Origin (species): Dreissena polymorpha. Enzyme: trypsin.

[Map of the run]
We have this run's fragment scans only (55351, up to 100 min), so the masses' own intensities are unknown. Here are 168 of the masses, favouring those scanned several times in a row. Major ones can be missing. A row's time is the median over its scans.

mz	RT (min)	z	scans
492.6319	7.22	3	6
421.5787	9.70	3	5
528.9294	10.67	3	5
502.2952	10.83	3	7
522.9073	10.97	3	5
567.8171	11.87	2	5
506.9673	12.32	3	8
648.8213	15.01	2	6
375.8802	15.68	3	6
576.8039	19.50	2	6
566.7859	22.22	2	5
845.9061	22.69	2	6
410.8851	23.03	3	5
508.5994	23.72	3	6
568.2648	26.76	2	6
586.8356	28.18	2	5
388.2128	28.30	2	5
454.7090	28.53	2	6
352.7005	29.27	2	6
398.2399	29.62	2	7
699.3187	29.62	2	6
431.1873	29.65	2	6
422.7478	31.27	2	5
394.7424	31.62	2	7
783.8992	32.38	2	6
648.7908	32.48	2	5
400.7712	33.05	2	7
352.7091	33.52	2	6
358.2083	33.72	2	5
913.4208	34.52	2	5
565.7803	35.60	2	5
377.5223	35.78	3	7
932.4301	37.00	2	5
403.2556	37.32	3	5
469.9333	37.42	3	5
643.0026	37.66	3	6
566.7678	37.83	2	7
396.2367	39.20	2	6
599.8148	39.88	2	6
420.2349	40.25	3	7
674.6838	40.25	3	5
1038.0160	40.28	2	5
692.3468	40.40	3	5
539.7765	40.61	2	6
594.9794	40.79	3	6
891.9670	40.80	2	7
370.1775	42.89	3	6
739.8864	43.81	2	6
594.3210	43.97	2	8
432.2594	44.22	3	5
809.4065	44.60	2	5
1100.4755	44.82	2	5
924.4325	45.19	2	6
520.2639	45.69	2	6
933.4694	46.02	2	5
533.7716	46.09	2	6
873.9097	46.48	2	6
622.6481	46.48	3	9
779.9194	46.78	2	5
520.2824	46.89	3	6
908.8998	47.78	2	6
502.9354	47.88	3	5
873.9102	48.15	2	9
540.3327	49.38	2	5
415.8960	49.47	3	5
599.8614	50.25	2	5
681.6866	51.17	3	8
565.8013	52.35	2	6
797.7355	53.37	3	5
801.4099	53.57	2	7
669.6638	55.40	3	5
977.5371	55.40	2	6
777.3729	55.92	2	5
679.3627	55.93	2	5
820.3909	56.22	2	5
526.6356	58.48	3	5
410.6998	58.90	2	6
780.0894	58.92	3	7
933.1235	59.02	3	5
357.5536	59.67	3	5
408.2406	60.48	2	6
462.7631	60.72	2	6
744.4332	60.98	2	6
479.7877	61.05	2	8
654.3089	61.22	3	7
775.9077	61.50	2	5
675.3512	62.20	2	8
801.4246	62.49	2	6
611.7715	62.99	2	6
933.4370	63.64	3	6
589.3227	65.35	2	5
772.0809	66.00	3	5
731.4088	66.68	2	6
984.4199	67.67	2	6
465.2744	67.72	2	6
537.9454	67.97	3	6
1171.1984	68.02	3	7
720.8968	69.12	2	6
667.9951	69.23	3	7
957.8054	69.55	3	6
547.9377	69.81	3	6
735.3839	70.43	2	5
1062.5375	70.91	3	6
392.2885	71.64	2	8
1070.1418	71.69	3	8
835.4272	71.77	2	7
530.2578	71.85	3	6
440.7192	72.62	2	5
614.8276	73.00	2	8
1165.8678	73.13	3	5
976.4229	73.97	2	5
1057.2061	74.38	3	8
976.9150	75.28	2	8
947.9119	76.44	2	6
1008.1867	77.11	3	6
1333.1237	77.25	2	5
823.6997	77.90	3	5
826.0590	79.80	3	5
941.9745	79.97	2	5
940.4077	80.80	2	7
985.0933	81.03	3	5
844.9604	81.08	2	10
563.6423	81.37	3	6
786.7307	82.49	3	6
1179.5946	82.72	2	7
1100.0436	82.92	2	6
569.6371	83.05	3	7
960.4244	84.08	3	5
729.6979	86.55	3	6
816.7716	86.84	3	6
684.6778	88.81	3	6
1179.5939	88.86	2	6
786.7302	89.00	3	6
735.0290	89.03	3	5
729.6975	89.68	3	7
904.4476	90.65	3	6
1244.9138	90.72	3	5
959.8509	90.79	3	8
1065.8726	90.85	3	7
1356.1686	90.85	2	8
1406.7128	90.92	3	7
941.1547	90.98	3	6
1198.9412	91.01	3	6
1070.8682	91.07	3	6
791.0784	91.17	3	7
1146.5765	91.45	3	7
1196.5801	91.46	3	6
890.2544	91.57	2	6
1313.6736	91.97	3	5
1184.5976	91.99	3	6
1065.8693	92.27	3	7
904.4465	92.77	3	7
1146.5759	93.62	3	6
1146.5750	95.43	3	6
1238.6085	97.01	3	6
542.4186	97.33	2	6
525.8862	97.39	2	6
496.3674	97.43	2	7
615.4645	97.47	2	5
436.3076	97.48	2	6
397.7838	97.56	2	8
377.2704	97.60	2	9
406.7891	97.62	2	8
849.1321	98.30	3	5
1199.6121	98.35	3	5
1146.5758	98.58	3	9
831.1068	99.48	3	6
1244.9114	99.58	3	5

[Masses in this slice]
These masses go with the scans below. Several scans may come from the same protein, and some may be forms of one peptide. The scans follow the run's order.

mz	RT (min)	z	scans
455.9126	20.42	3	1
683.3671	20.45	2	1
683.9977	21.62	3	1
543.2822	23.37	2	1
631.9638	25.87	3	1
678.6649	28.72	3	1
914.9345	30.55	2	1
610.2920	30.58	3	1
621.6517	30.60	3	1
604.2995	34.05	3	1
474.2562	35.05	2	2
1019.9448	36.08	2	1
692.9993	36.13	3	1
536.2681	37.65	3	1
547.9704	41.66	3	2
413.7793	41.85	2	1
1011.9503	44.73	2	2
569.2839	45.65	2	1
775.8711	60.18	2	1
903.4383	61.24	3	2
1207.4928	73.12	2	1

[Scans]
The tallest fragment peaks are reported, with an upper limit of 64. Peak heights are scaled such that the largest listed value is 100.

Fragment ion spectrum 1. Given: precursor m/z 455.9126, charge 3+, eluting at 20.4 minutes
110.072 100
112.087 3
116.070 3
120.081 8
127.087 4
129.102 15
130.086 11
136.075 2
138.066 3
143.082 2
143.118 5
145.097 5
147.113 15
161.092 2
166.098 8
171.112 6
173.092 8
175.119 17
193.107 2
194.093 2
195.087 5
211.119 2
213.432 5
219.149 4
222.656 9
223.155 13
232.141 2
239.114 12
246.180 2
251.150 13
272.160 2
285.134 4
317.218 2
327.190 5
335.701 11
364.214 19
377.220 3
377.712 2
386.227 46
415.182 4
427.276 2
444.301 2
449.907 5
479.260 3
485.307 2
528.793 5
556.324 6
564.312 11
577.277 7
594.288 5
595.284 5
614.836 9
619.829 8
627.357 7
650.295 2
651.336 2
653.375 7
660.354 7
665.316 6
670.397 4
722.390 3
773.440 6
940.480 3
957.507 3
Fragment annotation:
  110.072 imm H
  386.227 y6++
  175.119 y1
  239.114 b2
  564.312 y10++
  335.701 y5++
  614.836 y11++
  222.656 y3++
  173.092 internal TA
  653.375 y5-NH3
  577.277 b6-H2O
  171.112 internal AV
  556.324 y4-NH3
  143.118 internal AV-CO
  327.190 y5-NH3++
  449.907 parent-H2O+++
  528.793 y9++
  595.284 b6
  145.097 internal TA-CO
  670.397 y5
  957.507 y8
  112.087 imm R-NH3
  479.260 y8++
  940.480 y8-NH3
  377.220 y6-H2O++
  377.712 y6-NH3++
  272.160 internal TAV
  211.119 a2
  427.276 y3-NH3
  444.301 y3
Putative IDs:
- HTAVADTPEIRR [very strong]
Apparently also in the isolation window: HLVEDAVK (2+, m/z 455.75): y1 147.113, y2 246.180, b2 251.150, y3 317.218, b5 594.288, y6 660.354, y7 773.440

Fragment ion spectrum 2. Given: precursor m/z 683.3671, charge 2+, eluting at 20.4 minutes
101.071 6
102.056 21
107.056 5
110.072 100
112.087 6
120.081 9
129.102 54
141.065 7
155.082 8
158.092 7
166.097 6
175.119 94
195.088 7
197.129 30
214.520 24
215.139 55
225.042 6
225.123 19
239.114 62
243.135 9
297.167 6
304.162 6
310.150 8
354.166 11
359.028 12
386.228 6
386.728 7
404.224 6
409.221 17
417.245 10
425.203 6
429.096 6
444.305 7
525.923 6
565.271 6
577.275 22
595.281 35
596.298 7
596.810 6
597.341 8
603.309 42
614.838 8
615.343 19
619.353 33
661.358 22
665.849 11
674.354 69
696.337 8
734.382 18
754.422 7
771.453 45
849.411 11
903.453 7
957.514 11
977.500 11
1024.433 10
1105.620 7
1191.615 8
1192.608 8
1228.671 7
The same neutral mass as scan 1, at another charge and at about the same time. The peaks in common include scan 1's b2, b6, y1, y3, y6++, y8 and y11++.
Fragment annotation:
  110.072 imm H
  175.119 y1
  239.114 b2
  215.139 internal EI-CO
  771.453 y6
  595.281 b6
  577.275 b6-H2O
  102.056 imm E
  225.123 internal EI-H2O
  409.221 b4
  957.514 y8
  243.135 internal EI
  310.150 b3
  614.838 y11++
  696.337 b7
  1191.615 b11
  1228.671 y11
  158.092 y1-NH3
  444.305 y3
  754.422 y6-NH3
  386.228 y6++
  112.087 imm R-NH3
Putative IDs:
- HTAVADTPEIRR [very strong]

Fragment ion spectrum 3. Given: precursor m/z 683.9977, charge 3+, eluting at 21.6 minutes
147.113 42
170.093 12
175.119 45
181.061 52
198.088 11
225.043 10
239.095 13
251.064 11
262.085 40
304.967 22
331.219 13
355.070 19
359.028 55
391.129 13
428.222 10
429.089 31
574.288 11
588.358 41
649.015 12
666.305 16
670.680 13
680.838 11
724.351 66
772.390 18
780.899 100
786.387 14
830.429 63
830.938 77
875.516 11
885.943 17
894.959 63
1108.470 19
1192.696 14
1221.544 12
Fragment annotation:
  780.899 y13++
  724.351 y12++
  894.959 y15++
  830.429 y14++
  175.119 y1
  588.358 y4
  262.085 b2
  772.390 y13-NH3++
  885.943 y15-H2O++
  391.129 b3
  331.219 y2
  198.088 b2-CH4SO
  680.838 y11++
  574.288 y9++
Putative IDs:
- NM(ox)EVISNVSYHGDKERR [very strong]

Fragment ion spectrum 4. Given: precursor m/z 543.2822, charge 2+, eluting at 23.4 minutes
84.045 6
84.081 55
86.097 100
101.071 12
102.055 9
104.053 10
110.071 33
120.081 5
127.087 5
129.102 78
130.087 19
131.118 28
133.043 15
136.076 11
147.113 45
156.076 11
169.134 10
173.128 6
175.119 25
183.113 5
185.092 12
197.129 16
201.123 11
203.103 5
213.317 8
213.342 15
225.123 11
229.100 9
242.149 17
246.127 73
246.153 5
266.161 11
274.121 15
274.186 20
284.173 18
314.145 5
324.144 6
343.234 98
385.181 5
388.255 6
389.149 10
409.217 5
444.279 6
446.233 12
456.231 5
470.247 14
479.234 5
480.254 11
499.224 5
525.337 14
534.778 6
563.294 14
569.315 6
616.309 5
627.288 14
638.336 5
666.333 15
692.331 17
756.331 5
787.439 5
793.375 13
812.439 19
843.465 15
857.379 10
Fragment annotation:
  86.097 imm L/I
  129.102 y1-H2O
  246.127 a2
  84.081 imm K-NH3
  147.113 y1
  110.071 imm H
  812.439 y6
  130.087 y1-NH3
  284.173 y2
  133.043 a1
  274.121 b2
  470.247 y3
  266.161 y2-H2O
  389.149 b3
  534.778 parent-NH3++
  569.315 y4
  616.309 b5
  499.224 b4-H2O
Putative IDs:
- C(cam)LDKVWHK [very strong]

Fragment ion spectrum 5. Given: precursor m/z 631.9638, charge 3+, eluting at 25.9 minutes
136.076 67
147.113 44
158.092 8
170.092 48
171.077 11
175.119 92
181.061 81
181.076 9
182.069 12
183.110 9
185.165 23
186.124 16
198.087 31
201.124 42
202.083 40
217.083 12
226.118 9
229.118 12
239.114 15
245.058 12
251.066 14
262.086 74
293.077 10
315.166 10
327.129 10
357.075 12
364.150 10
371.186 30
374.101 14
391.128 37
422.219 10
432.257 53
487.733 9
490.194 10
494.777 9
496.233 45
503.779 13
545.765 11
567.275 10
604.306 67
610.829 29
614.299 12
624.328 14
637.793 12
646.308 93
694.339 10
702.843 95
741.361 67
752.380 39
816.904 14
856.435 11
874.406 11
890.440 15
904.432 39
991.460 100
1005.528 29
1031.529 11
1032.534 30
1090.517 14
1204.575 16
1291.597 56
Compared with scan 3, this peptide measures about 156.10 Da lighter. The peaks in common include scan 3's b2, b3 and y1. Shifted by that mass, divided by the ion's charge: scan 3's y4 to 432.257 (y3 here), y9++ to 496.233 (y8++ here), y12++ to 646.308 (y11++ here), y13++ to 702.843 (y12++ here), y14++ to 752.380 (y13++ here).
Fragment annotation:
  991.460 y8
  702.843 y12++
  646.308 y11++
  175.119 y1
  262.086 b2
  604.306 y5
  741.361 y6
  136.076 imm Y
  1291.597 y11
  432.257 y3
  496.233 y8++
  201.124 internal IS
  202.083 internal SN
  752.380 y13++
  904.432 y7
  391.128 b3
  198.087 b2-CH4SO
  371.186 y6++
  1204.575 y10
  1090.517 y9
  374.101 b3-NH3
  816.904 y14++
  245.058 b2-NH3
  229.118 internal EV
  637.793 y11-NH3++
  545.765 y9++
  327.129 b3-CH4SO
  315.166 internal ISN
  490.194 b4
  694.339 y12-NH3++
  158.092 y1-NH3
Putative IDs:
- NM(ox)EVISNVSYHGDKER [very strong]

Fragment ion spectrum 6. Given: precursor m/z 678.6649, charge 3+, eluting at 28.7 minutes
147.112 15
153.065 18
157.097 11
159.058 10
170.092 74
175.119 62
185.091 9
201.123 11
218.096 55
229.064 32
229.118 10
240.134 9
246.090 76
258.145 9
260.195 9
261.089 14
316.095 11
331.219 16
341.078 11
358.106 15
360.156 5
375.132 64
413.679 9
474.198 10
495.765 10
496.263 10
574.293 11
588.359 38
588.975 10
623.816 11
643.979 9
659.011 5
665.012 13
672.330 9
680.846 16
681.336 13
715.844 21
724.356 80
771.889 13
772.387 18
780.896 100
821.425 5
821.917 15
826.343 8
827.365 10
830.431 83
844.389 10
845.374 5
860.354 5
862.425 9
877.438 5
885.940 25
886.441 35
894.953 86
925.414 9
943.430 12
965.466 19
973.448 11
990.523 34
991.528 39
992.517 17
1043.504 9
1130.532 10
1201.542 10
Compared with scan 3, the neutral mass is about 16.00 Da lighter. Shared peaks include that scan's y1, y2, y4, y11++, y12++, y13++, y14++ and y15++. Shifted by that mass: scan 3's b2 to 246.090, b3 to 375.132.
Fragment annotation:
  780.896 y13++
  894.953 y15++
  830.431 y14++
  724.356 y12++
  246.090 b2
  375.132 b3
  175.119 y1
  218.096 a2
  588.359 y4
  886.441 y15-NH3++
  229.064 b2-NH3
  885.940 y15-H2O++
  715.844 y12-NH3++
  772.387 y13-NH3++
  331.219 y2
  680.846 y11++
  358.106 b3-NH3
  821.917 y14-NH3++
  261.089 internal ME
  771.889 y13-H2O++
  201.123 internal IS
  623.816 y10++
  229.118 internal EV
  474.198 b4
  1130.532 y9-NH3
  240.134 internal KE-H2O
  672.330 y11-NH3++
  258.145 internal KE
  1043.504 y8-NH3
  360.156 internal MEV
  821.425 y14-H2O++
Putative IDs:
- NMEVISNVSYHGDKERR [very strong]

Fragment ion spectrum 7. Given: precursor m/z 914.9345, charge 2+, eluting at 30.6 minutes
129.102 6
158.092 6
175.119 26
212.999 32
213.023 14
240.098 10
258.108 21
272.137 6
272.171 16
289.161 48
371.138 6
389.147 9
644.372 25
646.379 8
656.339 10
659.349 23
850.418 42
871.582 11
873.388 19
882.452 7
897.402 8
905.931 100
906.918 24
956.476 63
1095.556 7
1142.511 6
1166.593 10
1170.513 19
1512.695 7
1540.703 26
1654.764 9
Fragment annotation:
  905.931 parent-H2O++
  956.476 y9
  289.161 y3
  850.418 y15++
  175.119 y1
  1540.703 b13
  659.349 y6
  258.108 b2
  873.388 b7
  1170.513 b10
  1166.593 y11-NH3
  656.339 y12++
  240.098 b2-H2O
  1654.764 b15
  389.147 b3
  1095.556 y10-NH3
  371.138 b3-H2O
  272.137 y3-NH3
  158.092 y1-NH3
Putative IDs:
- EQMEQARPAEQLEGGR [very strong]

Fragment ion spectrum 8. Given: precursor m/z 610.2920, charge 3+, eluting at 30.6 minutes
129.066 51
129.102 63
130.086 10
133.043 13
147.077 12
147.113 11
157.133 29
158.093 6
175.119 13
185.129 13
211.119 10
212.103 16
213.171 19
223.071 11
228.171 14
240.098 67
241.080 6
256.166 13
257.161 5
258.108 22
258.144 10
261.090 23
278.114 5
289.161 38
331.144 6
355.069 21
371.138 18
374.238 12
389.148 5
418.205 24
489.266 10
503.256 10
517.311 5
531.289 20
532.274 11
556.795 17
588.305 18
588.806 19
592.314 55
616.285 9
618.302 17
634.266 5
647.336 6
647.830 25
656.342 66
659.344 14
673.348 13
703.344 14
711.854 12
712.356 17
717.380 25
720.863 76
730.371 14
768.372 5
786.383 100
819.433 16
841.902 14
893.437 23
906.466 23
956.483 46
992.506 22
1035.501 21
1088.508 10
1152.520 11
Same neutral mass as scan 7, in a different charge state and at about the same time. The peaks in common include scan 7's b2, b3, y1, y3, y6, y9 and y12++.
Fragment annotation:
  786.383 y14++
  720.863 y13++
  240.098 b2-H2O
  656.342 y12++
  592.314 y11++
  956.483 y9
  289.161 y3
  647.830 y12-NH3++
  418.205 y4
  261.090 internal ME
  258.108 b2
  531.289 y5
  371.138 b3-H2O
  712.356 y13-NH3++
  556.795 y10++
  841.902 y15-NH3++
  659.344 y6
  175.119 y1
  711.854 y13-H2O++
  1152.520 b10-H2O
  158.093 y1-NH3
  647.336 y12-H2O++
  241.080 b2-NH3
  389.148 b3
Putative IDs:
- EQMEQARPAEQLEGGR [very strong]
Apparently also in the isolation window: VKVYGPGLDSGK (2+, m/z 610.34): y1 147.113, b2 228.171, y7 673.348, y8 730.371, y9 893.437, y10 992.506

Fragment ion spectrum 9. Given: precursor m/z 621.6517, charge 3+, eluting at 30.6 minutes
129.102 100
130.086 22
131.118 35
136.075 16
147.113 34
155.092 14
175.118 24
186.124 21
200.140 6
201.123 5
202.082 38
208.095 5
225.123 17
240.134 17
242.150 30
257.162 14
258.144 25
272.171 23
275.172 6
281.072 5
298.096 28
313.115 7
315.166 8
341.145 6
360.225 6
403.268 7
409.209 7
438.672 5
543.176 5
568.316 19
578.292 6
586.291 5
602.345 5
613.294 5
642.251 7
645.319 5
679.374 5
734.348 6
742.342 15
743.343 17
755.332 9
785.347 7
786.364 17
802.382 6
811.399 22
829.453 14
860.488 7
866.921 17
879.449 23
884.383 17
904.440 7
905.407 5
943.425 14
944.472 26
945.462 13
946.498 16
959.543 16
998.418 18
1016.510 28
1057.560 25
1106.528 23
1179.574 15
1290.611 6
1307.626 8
Fragment annotation:
  129.102 y1-H2O
  147.113 y1
  242.150 b2
  1016.510 y8
  258.144 y2-NH3
  879.449 y7
  130.086 y1-NH3
  811.399 y13++
  225.123 b2-NH3
  866.921 y14-NH3++
  786.364 b13-NH3++
  136.075 imm Y
  1179.574 y9
  257.162 y2-H2O
  1307.626 y10
  315.166 internal SNI
  403.268 y3
  275.172 y2
  802.382 y13-H2O++
  1290.611 y10-NH3
  679.374 y5
  645.319 y10-H2O++
Putative IDs:
- IQSNIQYHAEFEKQK [very strong]

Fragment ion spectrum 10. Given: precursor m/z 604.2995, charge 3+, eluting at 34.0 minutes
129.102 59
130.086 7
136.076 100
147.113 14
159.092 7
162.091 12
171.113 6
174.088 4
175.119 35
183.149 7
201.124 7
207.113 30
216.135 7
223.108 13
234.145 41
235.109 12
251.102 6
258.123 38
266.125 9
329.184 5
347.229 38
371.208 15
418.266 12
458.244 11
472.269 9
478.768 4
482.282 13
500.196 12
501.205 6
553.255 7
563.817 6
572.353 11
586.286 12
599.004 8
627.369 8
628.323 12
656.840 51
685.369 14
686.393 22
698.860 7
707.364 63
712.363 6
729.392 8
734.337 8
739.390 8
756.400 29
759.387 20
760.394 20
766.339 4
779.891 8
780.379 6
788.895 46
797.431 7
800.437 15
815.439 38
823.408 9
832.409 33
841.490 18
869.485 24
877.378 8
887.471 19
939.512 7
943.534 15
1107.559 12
Fragment annotation:
  136.076 imm Y
  707.364 y13++
  656.840 y12++
  788.895 y14++
  175.119 y1
  832.409 y15++
  207.113 a2
  756.400 y6
  869.485 y7
  223.108 internal SY-CO
  482.282 y4-NH3
  628.323 y11++
  235.109 b2
  823.408 y15-H2O++
  739.390 y6-NH3
  779.891 y14-H2O++
  627.369 y5
  698.860 y13-NH3++
  939.512 y8-NH3
  201.124 internal SI
  251.102 internal SY
  780.379 y14-NH3++
  329.184 internal QSI
  478.768 y8++
Putative IDs:
- FSYTGGNQSIEQPARR [very strong]
Apparently also in the isolation window: VDRTNVALKENGVQLR (3+, m/z 604.67): y5 572.353, y6 686.393, y7 815.439, y8 943.534

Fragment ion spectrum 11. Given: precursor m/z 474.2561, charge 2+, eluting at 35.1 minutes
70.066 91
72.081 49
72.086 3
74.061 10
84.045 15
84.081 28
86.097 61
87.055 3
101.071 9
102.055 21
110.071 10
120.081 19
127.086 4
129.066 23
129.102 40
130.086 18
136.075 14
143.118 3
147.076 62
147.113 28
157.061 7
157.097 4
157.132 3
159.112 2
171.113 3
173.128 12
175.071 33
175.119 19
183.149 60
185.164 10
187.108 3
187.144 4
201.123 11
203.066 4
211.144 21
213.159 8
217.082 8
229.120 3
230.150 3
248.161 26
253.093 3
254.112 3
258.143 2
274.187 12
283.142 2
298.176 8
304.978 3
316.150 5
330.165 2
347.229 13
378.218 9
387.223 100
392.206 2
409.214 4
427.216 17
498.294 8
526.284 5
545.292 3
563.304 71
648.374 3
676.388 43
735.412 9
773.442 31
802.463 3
Fragment annotation:
  387.223 y7++
  70.066 imm P
  563.304 y5
  147.076 a2
  86.097 imm L/I
  183.149 internal PL-CO
  72.081 imm V
  676.388 y6
  129.102 y1-H2O
  175.071 b2
  773.442 y7
  84.081 imm K-NH3
  147.113 y1
  248.161 y2
  102.055 imm E
  211.144 internal PL
  130.086 y1-NH3
  427.216 internal PLSE
  84.045 imm E-H2O
  347.229 y3
  173.128 internal LS-CO
  201.123 internal LS
  74.061 imm T
  378.218 y7-H2O++
  217.082 internal SE
  298.176 internal SPL
  157.061 b2-H2O
  526.284 internal PLSEV
  316.150 internal SEV
  230.150 y2-H2O
  229.120 internal EV
  254.112 b3-H2O
  545.292 y5-H2O
  330.165 internal LSE
Putative IDs:
- SSPLSEVTK [very strong]

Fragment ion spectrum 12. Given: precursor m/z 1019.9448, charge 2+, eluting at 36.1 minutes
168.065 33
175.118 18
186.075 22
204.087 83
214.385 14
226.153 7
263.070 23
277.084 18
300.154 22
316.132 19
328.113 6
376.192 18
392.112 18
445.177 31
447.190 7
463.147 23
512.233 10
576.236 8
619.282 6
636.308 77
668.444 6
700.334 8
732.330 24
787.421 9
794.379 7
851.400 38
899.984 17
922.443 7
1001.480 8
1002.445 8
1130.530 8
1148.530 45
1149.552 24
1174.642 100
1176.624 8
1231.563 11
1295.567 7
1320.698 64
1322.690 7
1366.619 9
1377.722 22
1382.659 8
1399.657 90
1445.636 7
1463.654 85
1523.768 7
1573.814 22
Fragment annotation:
  1399.657 y14-CH4SO
  1463.654 y14
  636.308 y5
  1148.530 y11
  851.400 y8
  445.177 internal M(ox)EPA
  732.330 y14++
  463.147 internal ADM(ox)E
  300.154 b3
  316.132 internal PAM(ox)
  175.118 y1
  376.192 y3
  392.112 internal DM(ox)E
  1231.563 y12-CH4SO
  512.233 b5-CH4SO
  1366.619 y13
  1001.480 y10-H2O
  700.334 y14-CH4SO++
  1130.530 y11-H2O
  576.236 b5
  1295.567 y12
  447.190 b4
  1445.636 y14-H2O
  922.443 y9
  794.379 y7
  619.282 y5-NH3
Putative IDs:
- IADM(ox)EPAM(ox)EPAGGTPYSNR [very strong]

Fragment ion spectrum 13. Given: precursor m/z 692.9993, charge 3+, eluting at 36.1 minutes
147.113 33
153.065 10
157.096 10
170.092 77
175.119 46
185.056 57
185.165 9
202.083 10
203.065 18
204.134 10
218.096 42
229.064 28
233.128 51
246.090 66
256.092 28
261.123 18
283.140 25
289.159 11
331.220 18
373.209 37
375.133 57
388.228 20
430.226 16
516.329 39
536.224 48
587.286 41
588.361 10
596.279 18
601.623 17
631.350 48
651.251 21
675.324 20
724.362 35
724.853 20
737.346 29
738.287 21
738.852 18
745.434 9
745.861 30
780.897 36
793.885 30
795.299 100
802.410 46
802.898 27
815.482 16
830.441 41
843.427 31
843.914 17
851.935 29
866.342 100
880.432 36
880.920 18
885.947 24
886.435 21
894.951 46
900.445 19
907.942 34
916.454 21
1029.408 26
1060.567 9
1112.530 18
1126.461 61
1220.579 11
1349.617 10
Fragment annotation:
  246.090 b2
  375.133 b3
  175.119 y1
  802.410 y13++
  218.096 a2
  587.286 b5
  907.942 y15-NH3++
  843.427 y14-NH3++
  793.885 y13-NH3++
  745.861 y12++
  851.935 y14++
  737.346 y12-NH3++
  229.064 b2-NH3
  916.454 y15++
  331.220 y2
Putative IDs:
- NMEVISNVSYHGDK(carb)ERR [very weak]

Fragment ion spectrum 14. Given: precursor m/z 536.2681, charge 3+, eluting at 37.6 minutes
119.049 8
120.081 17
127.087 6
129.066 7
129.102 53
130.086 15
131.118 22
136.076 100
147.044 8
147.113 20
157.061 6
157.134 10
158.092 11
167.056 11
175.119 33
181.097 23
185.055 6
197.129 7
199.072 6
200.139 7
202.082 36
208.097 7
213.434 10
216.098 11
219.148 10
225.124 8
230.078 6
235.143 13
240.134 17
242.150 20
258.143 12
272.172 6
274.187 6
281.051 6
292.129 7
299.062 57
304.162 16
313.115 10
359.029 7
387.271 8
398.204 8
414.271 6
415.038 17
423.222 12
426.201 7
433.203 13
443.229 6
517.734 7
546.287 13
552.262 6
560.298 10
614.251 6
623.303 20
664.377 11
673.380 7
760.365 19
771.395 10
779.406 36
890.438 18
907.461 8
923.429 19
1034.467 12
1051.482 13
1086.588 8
Relative to scan 9, this peptide measures about 256.15 Da lighter. Recurring here: that scan's b2 and y1. Shifted by that mass: that scan's y5 to 423.222 (y3 here), y7 to 623.303 (y5 here), y8 to 760.365 (y6 here), y9 to 923.429 (y7 here), y10 to 1051.482 (y8 here).
Fragment annotation:
  136.076 imm Y
  129.102 y1-H2O
  147.113 y1
  623.303 y5
  242.150 b2
  923.429 y7
  760.365 y6
  120.081 imm F
  130.086 y1-NH3
  1051.482 y8
  423.222 y3
  258.143 y2-H2O
  1034.467 y8-NH3
  225.124 b2-NH3
  517.734 y8-NH3++
  426.201 b4-NH3
  443.229 b4
  552.262 y4
Putative IDs:
- IQSNIQYHAEFEK [very strong]
Apparently also in the isolation window: YQDNYIVR (2+, m/z 535.77): y1 175.119, y2 274.187, b2 292.129, y3 387.271, y5 664.377, y6 779.406, y7 907.461

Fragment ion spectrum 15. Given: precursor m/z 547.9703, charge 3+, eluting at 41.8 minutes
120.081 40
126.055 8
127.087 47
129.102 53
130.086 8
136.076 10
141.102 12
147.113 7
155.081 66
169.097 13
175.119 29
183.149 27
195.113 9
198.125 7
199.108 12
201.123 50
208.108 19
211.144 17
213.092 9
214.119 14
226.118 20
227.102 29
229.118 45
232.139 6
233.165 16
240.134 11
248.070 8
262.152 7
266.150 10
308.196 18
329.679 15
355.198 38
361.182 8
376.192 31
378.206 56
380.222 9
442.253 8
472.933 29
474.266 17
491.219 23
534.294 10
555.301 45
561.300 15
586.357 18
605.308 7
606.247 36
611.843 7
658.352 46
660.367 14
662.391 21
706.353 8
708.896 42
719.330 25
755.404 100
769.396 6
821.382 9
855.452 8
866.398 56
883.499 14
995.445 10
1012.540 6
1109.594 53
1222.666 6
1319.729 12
Fragment annotation:
  755.404 y7
  155.081 b2
  378.206 y7++
  1109.594 y10
  127.087 a2
  658.352 y6
  555.301 y10++
  708.896 y13++
  355.198 internal PEK
  472.933 y13+++
  227.102 internal PE
  175.119 y1
  183.149 internal PL-CO
  662.391 internal PPLPEK
  226.118 b3
  208.108 b3-H2O
  308.196 internal PPL
  211.144 internal PL
  474.266 y4
  329.679 y6++
  561.300 y5
  883.499 y8
  660.367 y12++
  169.097 internal PA
  199.108 internal PE-CO
  1319.729 y12
  141.102 internal PA-CO
  266.150 internal PAP
  534.294 internal PPLPE
  195.113 internal PP
  442.253 y8++
  611.843 y11++
  198.125 a3
  1012.540 y9
Putative IDs:
- GPAPPLPEKPPSVAER [very strong]

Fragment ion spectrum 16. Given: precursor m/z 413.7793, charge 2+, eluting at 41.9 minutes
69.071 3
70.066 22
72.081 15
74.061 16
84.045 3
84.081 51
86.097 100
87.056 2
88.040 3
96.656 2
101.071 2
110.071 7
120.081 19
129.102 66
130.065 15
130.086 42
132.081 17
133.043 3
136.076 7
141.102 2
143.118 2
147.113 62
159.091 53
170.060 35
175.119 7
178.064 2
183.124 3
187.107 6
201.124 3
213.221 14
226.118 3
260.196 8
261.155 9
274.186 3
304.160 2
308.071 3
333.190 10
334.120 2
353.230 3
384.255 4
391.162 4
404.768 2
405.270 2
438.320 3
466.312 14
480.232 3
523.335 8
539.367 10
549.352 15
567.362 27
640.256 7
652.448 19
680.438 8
Fragment annotation: none
Putative IDs: unidentified

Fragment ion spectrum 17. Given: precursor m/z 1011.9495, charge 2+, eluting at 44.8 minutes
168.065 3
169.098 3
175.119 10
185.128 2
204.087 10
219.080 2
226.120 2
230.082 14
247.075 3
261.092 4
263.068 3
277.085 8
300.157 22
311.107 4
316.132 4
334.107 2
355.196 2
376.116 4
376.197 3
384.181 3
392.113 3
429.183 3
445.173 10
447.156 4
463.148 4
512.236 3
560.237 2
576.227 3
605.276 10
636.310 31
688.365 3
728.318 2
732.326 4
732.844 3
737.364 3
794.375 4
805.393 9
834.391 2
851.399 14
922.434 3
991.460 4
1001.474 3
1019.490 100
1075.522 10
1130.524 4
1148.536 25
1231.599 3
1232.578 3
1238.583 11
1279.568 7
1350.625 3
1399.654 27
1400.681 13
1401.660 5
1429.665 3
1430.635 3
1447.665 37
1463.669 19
Relative to scan 12, this peptide measures about 15.99 Da lighter. Recurring here: scan 12's b5, y1, y3, y5, y7, y8, y9 and y11. Shifted by that mass: that scan's y12 to 1279.568, y13 to 1350.625, y14 to 1447.665.
Fragment annotation:
  1019.490 y10
  1447.665 y14
  636.310 y5
  1148.536 y11
  300.157 b3
  851.399 y8
  175.119 y1
  445.173 internal M(ox)EPA
  277.085 internal M(ox)E
  1279.568 y12
  463.148 internal ADM(ox)E
  794.375 y7
  261.092 internal ME
  1130.524 y11-H2O
  429.183 b4-H2O
  922.434 y9
  576.227 b5
  392.113 internal DM(ox)E
  1350.625 y13
  1429.665 y14-H2O
  169.098 internal PA
  376.197 y3
  1430.635 y14-NH3
  512.236 b5-CH4SO
  263.068 internal DM(ox)
  737.364 y6
  1001.474 y10-H2O
  226.120 internal PAG
  334.107 internal ADM(ox)
  185.128 b2
Putative IDs:
- IADM(ox)EPAMEPAGGTPYSNR [very strong]

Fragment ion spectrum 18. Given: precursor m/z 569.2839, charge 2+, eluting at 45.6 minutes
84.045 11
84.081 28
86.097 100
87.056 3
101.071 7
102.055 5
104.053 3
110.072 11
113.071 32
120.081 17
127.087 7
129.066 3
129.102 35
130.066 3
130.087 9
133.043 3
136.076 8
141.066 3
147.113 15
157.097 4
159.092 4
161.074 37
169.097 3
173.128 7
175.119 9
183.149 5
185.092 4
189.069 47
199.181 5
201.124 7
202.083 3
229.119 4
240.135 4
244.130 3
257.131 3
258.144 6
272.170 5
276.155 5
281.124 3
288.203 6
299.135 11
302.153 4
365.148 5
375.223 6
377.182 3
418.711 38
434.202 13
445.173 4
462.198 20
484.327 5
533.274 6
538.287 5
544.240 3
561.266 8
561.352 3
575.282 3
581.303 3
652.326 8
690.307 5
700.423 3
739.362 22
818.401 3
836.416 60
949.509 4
Fragment annotation:
  86.097 imm L/I
  836.416 y7
  189.069 b2
  418.711 y7++
  161.074 a2
  129.102 y1-H2O
  84.081 imm K-NH3
  739.362 y6
  462.198 internal PSNY
  147.113 y1
  299.135 internal PSN
  84.045 imm E-H2O
  130.087 y1-NH3
  136.076 imm Y
  561.266 internal PSNYV
  652.326 y5
  201.124 internal VE-CO
  258.144 y2-H2O
  375.223 y3
  690.307 internal PSNYVE
  276.155 y2
  102.055 imm E
  365.148 internal SNY
  538.287 y4
  185.092 internal PS
  302.153 b3
  157.097 internal PS-CO
  229.119 internal VE
  87.056 imm N
  202.083 internal SN
  104.053 imm M
  818.401 y7-H2O
  281.124 internal PSN-H2O
  377.182 internal NYV
Putative IDs:
- GMLPSNYVEK [very strong]

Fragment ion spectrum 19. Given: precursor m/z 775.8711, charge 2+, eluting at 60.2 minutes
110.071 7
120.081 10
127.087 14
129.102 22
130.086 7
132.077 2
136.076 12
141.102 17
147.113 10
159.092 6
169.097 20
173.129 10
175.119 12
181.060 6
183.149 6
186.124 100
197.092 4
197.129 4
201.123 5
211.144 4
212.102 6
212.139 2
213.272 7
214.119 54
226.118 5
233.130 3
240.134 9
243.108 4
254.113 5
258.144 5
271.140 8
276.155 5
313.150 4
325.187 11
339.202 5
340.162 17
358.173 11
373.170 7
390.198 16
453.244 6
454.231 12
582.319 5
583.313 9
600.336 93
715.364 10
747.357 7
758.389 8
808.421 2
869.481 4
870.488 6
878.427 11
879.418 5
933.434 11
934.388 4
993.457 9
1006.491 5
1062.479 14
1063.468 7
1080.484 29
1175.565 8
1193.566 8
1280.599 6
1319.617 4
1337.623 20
Fragment annotation:
  186.124 a2
  600.336 y5
  214.119 b2
  1080.484 y9
  129.102 y1-H2O
  1337.623 y12
  340.162 b4-H2O
  390.198 y3
  1062.479 y9-H2O
  454.231 b5-NH3
  136.076 imm Y
  358.173 b4
  878.427 y7
  325.187 internal PLN
  715.364 y6
  147.113 y1
  173.129 internal SI-CO
  583.313 y5-NH3
  993.457 y8
  1175.565 y10-H2O
  1193.566 y10
  271.140 b3
  373.170 y3-NH3
  130.086 y1-NH3
  1063.468 y9-NH3
  183.149 internal PL-CO
  453.244 b5-H2O
  1280.599 y11
  582.319 y5-H2O
  254.113 b3-NH3
  258.144 y2-H2O
  201.123 internal SI
  276.155 y2
  1319.617 y12-H2O
  197.092 b2-NH3
  211.144 internal PL
  934.388 b9-NH3
Putative IDs:
- NVGSISDYDPLNEK [very strong]

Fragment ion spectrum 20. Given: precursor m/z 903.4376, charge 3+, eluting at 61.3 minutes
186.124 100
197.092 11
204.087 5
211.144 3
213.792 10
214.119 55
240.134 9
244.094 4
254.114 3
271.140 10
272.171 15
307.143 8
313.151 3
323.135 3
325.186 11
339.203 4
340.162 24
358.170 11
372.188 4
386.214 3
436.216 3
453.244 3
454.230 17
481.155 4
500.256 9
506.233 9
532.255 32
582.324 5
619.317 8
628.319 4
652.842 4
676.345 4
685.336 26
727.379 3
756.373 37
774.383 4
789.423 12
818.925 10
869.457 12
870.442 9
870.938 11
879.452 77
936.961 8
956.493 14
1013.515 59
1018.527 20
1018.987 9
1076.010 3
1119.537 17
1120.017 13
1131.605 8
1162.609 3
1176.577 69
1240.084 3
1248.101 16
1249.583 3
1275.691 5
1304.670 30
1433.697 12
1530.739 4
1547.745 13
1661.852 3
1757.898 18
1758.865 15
Compared with scan 19, the neutral mass is about 1157.56 Da heavier. Recurring here: scan 19's b2, b3 and b4. Shifted by that mass: scan 19's y1 to 1304.670 (y12 here), y2 to 1433.697 (y13 here), y3 to 1547.745 (y14 here), y5 to 1757.898 (y16 here).
Fragment annotation:
  186.124 a2
  879.452 y16++
  1176.577 y11
  1013.515 y10
  214.119 b2
  756.373 y7
  1304.670 y12
  685.336 y6
  340.162 b4-H2O
  1757.898 y16
  1119.537 y20++
  454.230 b5-NH3
  1248.101 y23++
  272.171 y2
  956.493 y9
  1547.745 y14
  869.457 y8
  1433.697 y13
  197.092 b2-NH3
  870.938 y16-NH3++
  325.186 internal PLN
  358.170 b4
  271.140 b3
  500.256 y4
  870.442 y16-H2O++
  936.961 y17++
  582.324 internal PLNEK
  652.842 y12++
  628.319 y5
  1530.739 y14-NH3
  481.155 internal SDYD
  372.188 internal NEK
  774.383 y14++
  244.094 internal NE
  386.214 y3
  254.114 b3-NH3
  436.216 internal KYGS
  1076.010 y19++
  211.144 internal PL
  453.244 b5-H2O
Putative IDs:
- NVGSISDYDPLNEKYGSIAGQNNPR [very strong]

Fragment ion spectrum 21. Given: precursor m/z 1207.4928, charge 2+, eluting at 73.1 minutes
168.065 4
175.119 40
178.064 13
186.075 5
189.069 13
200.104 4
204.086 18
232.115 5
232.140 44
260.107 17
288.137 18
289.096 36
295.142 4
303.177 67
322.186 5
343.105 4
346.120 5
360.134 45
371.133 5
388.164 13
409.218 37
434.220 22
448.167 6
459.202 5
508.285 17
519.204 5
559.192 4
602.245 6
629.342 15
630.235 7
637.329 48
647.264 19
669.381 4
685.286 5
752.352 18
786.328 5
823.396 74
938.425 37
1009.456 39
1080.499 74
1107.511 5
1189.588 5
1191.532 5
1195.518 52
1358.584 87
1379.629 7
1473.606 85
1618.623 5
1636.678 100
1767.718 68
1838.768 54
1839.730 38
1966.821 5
Fragment annotation:
  1636.678 y14
  1358.584 y12
  1473.606 y13
  823.396 y7
  1080.499 y10
  1767.718 y15
  1838.768 y16
  1195.518 y11
  637.329 y5
  360.134 internal C(cam)QA
  175.119 y1
  1009.456 y9
  409.218 y3
  938.425 y8
  289.096 internal C(cam)Q
  647.264 b6
  288.137 b3
  752.352 y6
  508.285 y4
  260.107 internal VC(cam)
  388.164 internal VC(cam)Q
  189.069 b2
  630.235 b6-NH3
  448.167 b4
  1966.821 y17
  459.202 internal VC(cam)QA
  322.186 y2
  519.204 internal MVC(cam)Q
  559.192 b5-NH3
  200.104 internal QA
Putative IDs:
- GMVC(cam)QAMYDYDAADADEVSFR [very strong]

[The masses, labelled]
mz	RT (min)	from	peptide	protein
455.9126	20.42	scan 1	HTAVADTPEIRR	Uncharacterized protein (A0A9D3YKZ8)
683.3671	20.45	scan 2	HTAVADTPEIRR	Uncharacterized protein (A0A9D3YKZ8)
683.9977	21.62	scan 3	NM(ox)EVISNVSYHGDKERR	Uncharacterized protein (A0A9D3YKZ8)
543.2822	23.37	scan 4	C(cam)LDKVWHK	Uncharacterized protein (A0A9D3YKZ8)
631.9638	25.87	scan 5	NM(ox)EVISNVSYHGDKER	Uncharacterized protein (A0A9D3YKZ8)
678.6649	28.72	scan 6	NMEVISNVSYHGDKERR	Uncharacterized protein (A0A9D3YKZ8)
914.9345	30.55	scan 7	EQMEQARPAEQLEGGR	Uncharacterized protein (A0A9D3YKZ8)
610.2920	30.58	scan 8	EQMEQARPAEQLEGGR	Uncharacterized protein (A0A9D3YKZ8)
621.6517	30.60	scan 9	IQSNIQYHAEFEKQK	Uncharacterized protein (A0A9D3YKZ8)
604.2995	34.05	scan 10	FSYTGGNQSIEQPARR	Uncharacterized protein (A0A9D3YKZ8)
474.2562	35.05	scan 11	SSPLSEVTK	Uncharacterized protein (A0A9D4CFM2)
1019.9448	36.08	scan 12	IADM(ox)EPAM(ox)EPAGGTPYSNR	Uncharacterized protein (A0A9D3YKZ8)
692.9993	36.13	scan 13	NMEVISNVSYHGDK(carb)ERR (only a guess)	Uncharacterized protein (A0A9D3YKZ8), if the peptide is right
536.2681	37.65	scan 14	IQSNIQYHAEFEK	Uncharacterized protein (A0A9D3YKZ8)
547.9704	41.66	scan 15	GPAPPLPEKPPSVAER	Uncharacterized protein (A0A9D4CFM2)
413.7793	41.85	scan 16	unassigned	-
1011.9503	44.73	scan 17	IADM(ox)EPAMEPAGGTPYSNR	Uncharacterized protein (A0A9D3YKZ8)
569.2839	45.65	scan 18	GMLPSNYVEK	Uncharacterized protein (A0A9D3YKZ8)
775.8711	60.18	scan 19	NVGSISDYDPLNEK	Uncharacterized protein (A0A9D3YKZ8)
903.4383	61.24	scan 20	NVGSISDYDPLNEKYGSIAGQNNPR	Uncharacterized protein (A0A9D3YKZ8)
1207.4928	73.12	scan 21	GMVC(cam)QAMYDYDAADADEVSFR	Uncharacterized protein (A0A9D3YKZ8)

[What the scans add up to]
- Scans 1, 2, 3, 4, 5, 6, 7, 8, 9, 10, 12, 14, 17, 18, 19, 20 and 21: 13 peptides of Uncharacterized protein (DPMN_075698, A0A9D3YKZ8). These scans cover residues 21-28, 63-74, 81-95, 113-145, 154-172, 192-232, 269-289 and 316-325 of its 327 residues. Scan 13 may belong here too.
- Scans 11 and 15: 2 peptides of Uncharacterized protein (DPMN_065357, A0A9D4CFM2). These scans cover residues 17-32 and 63-71 of its 171 residues.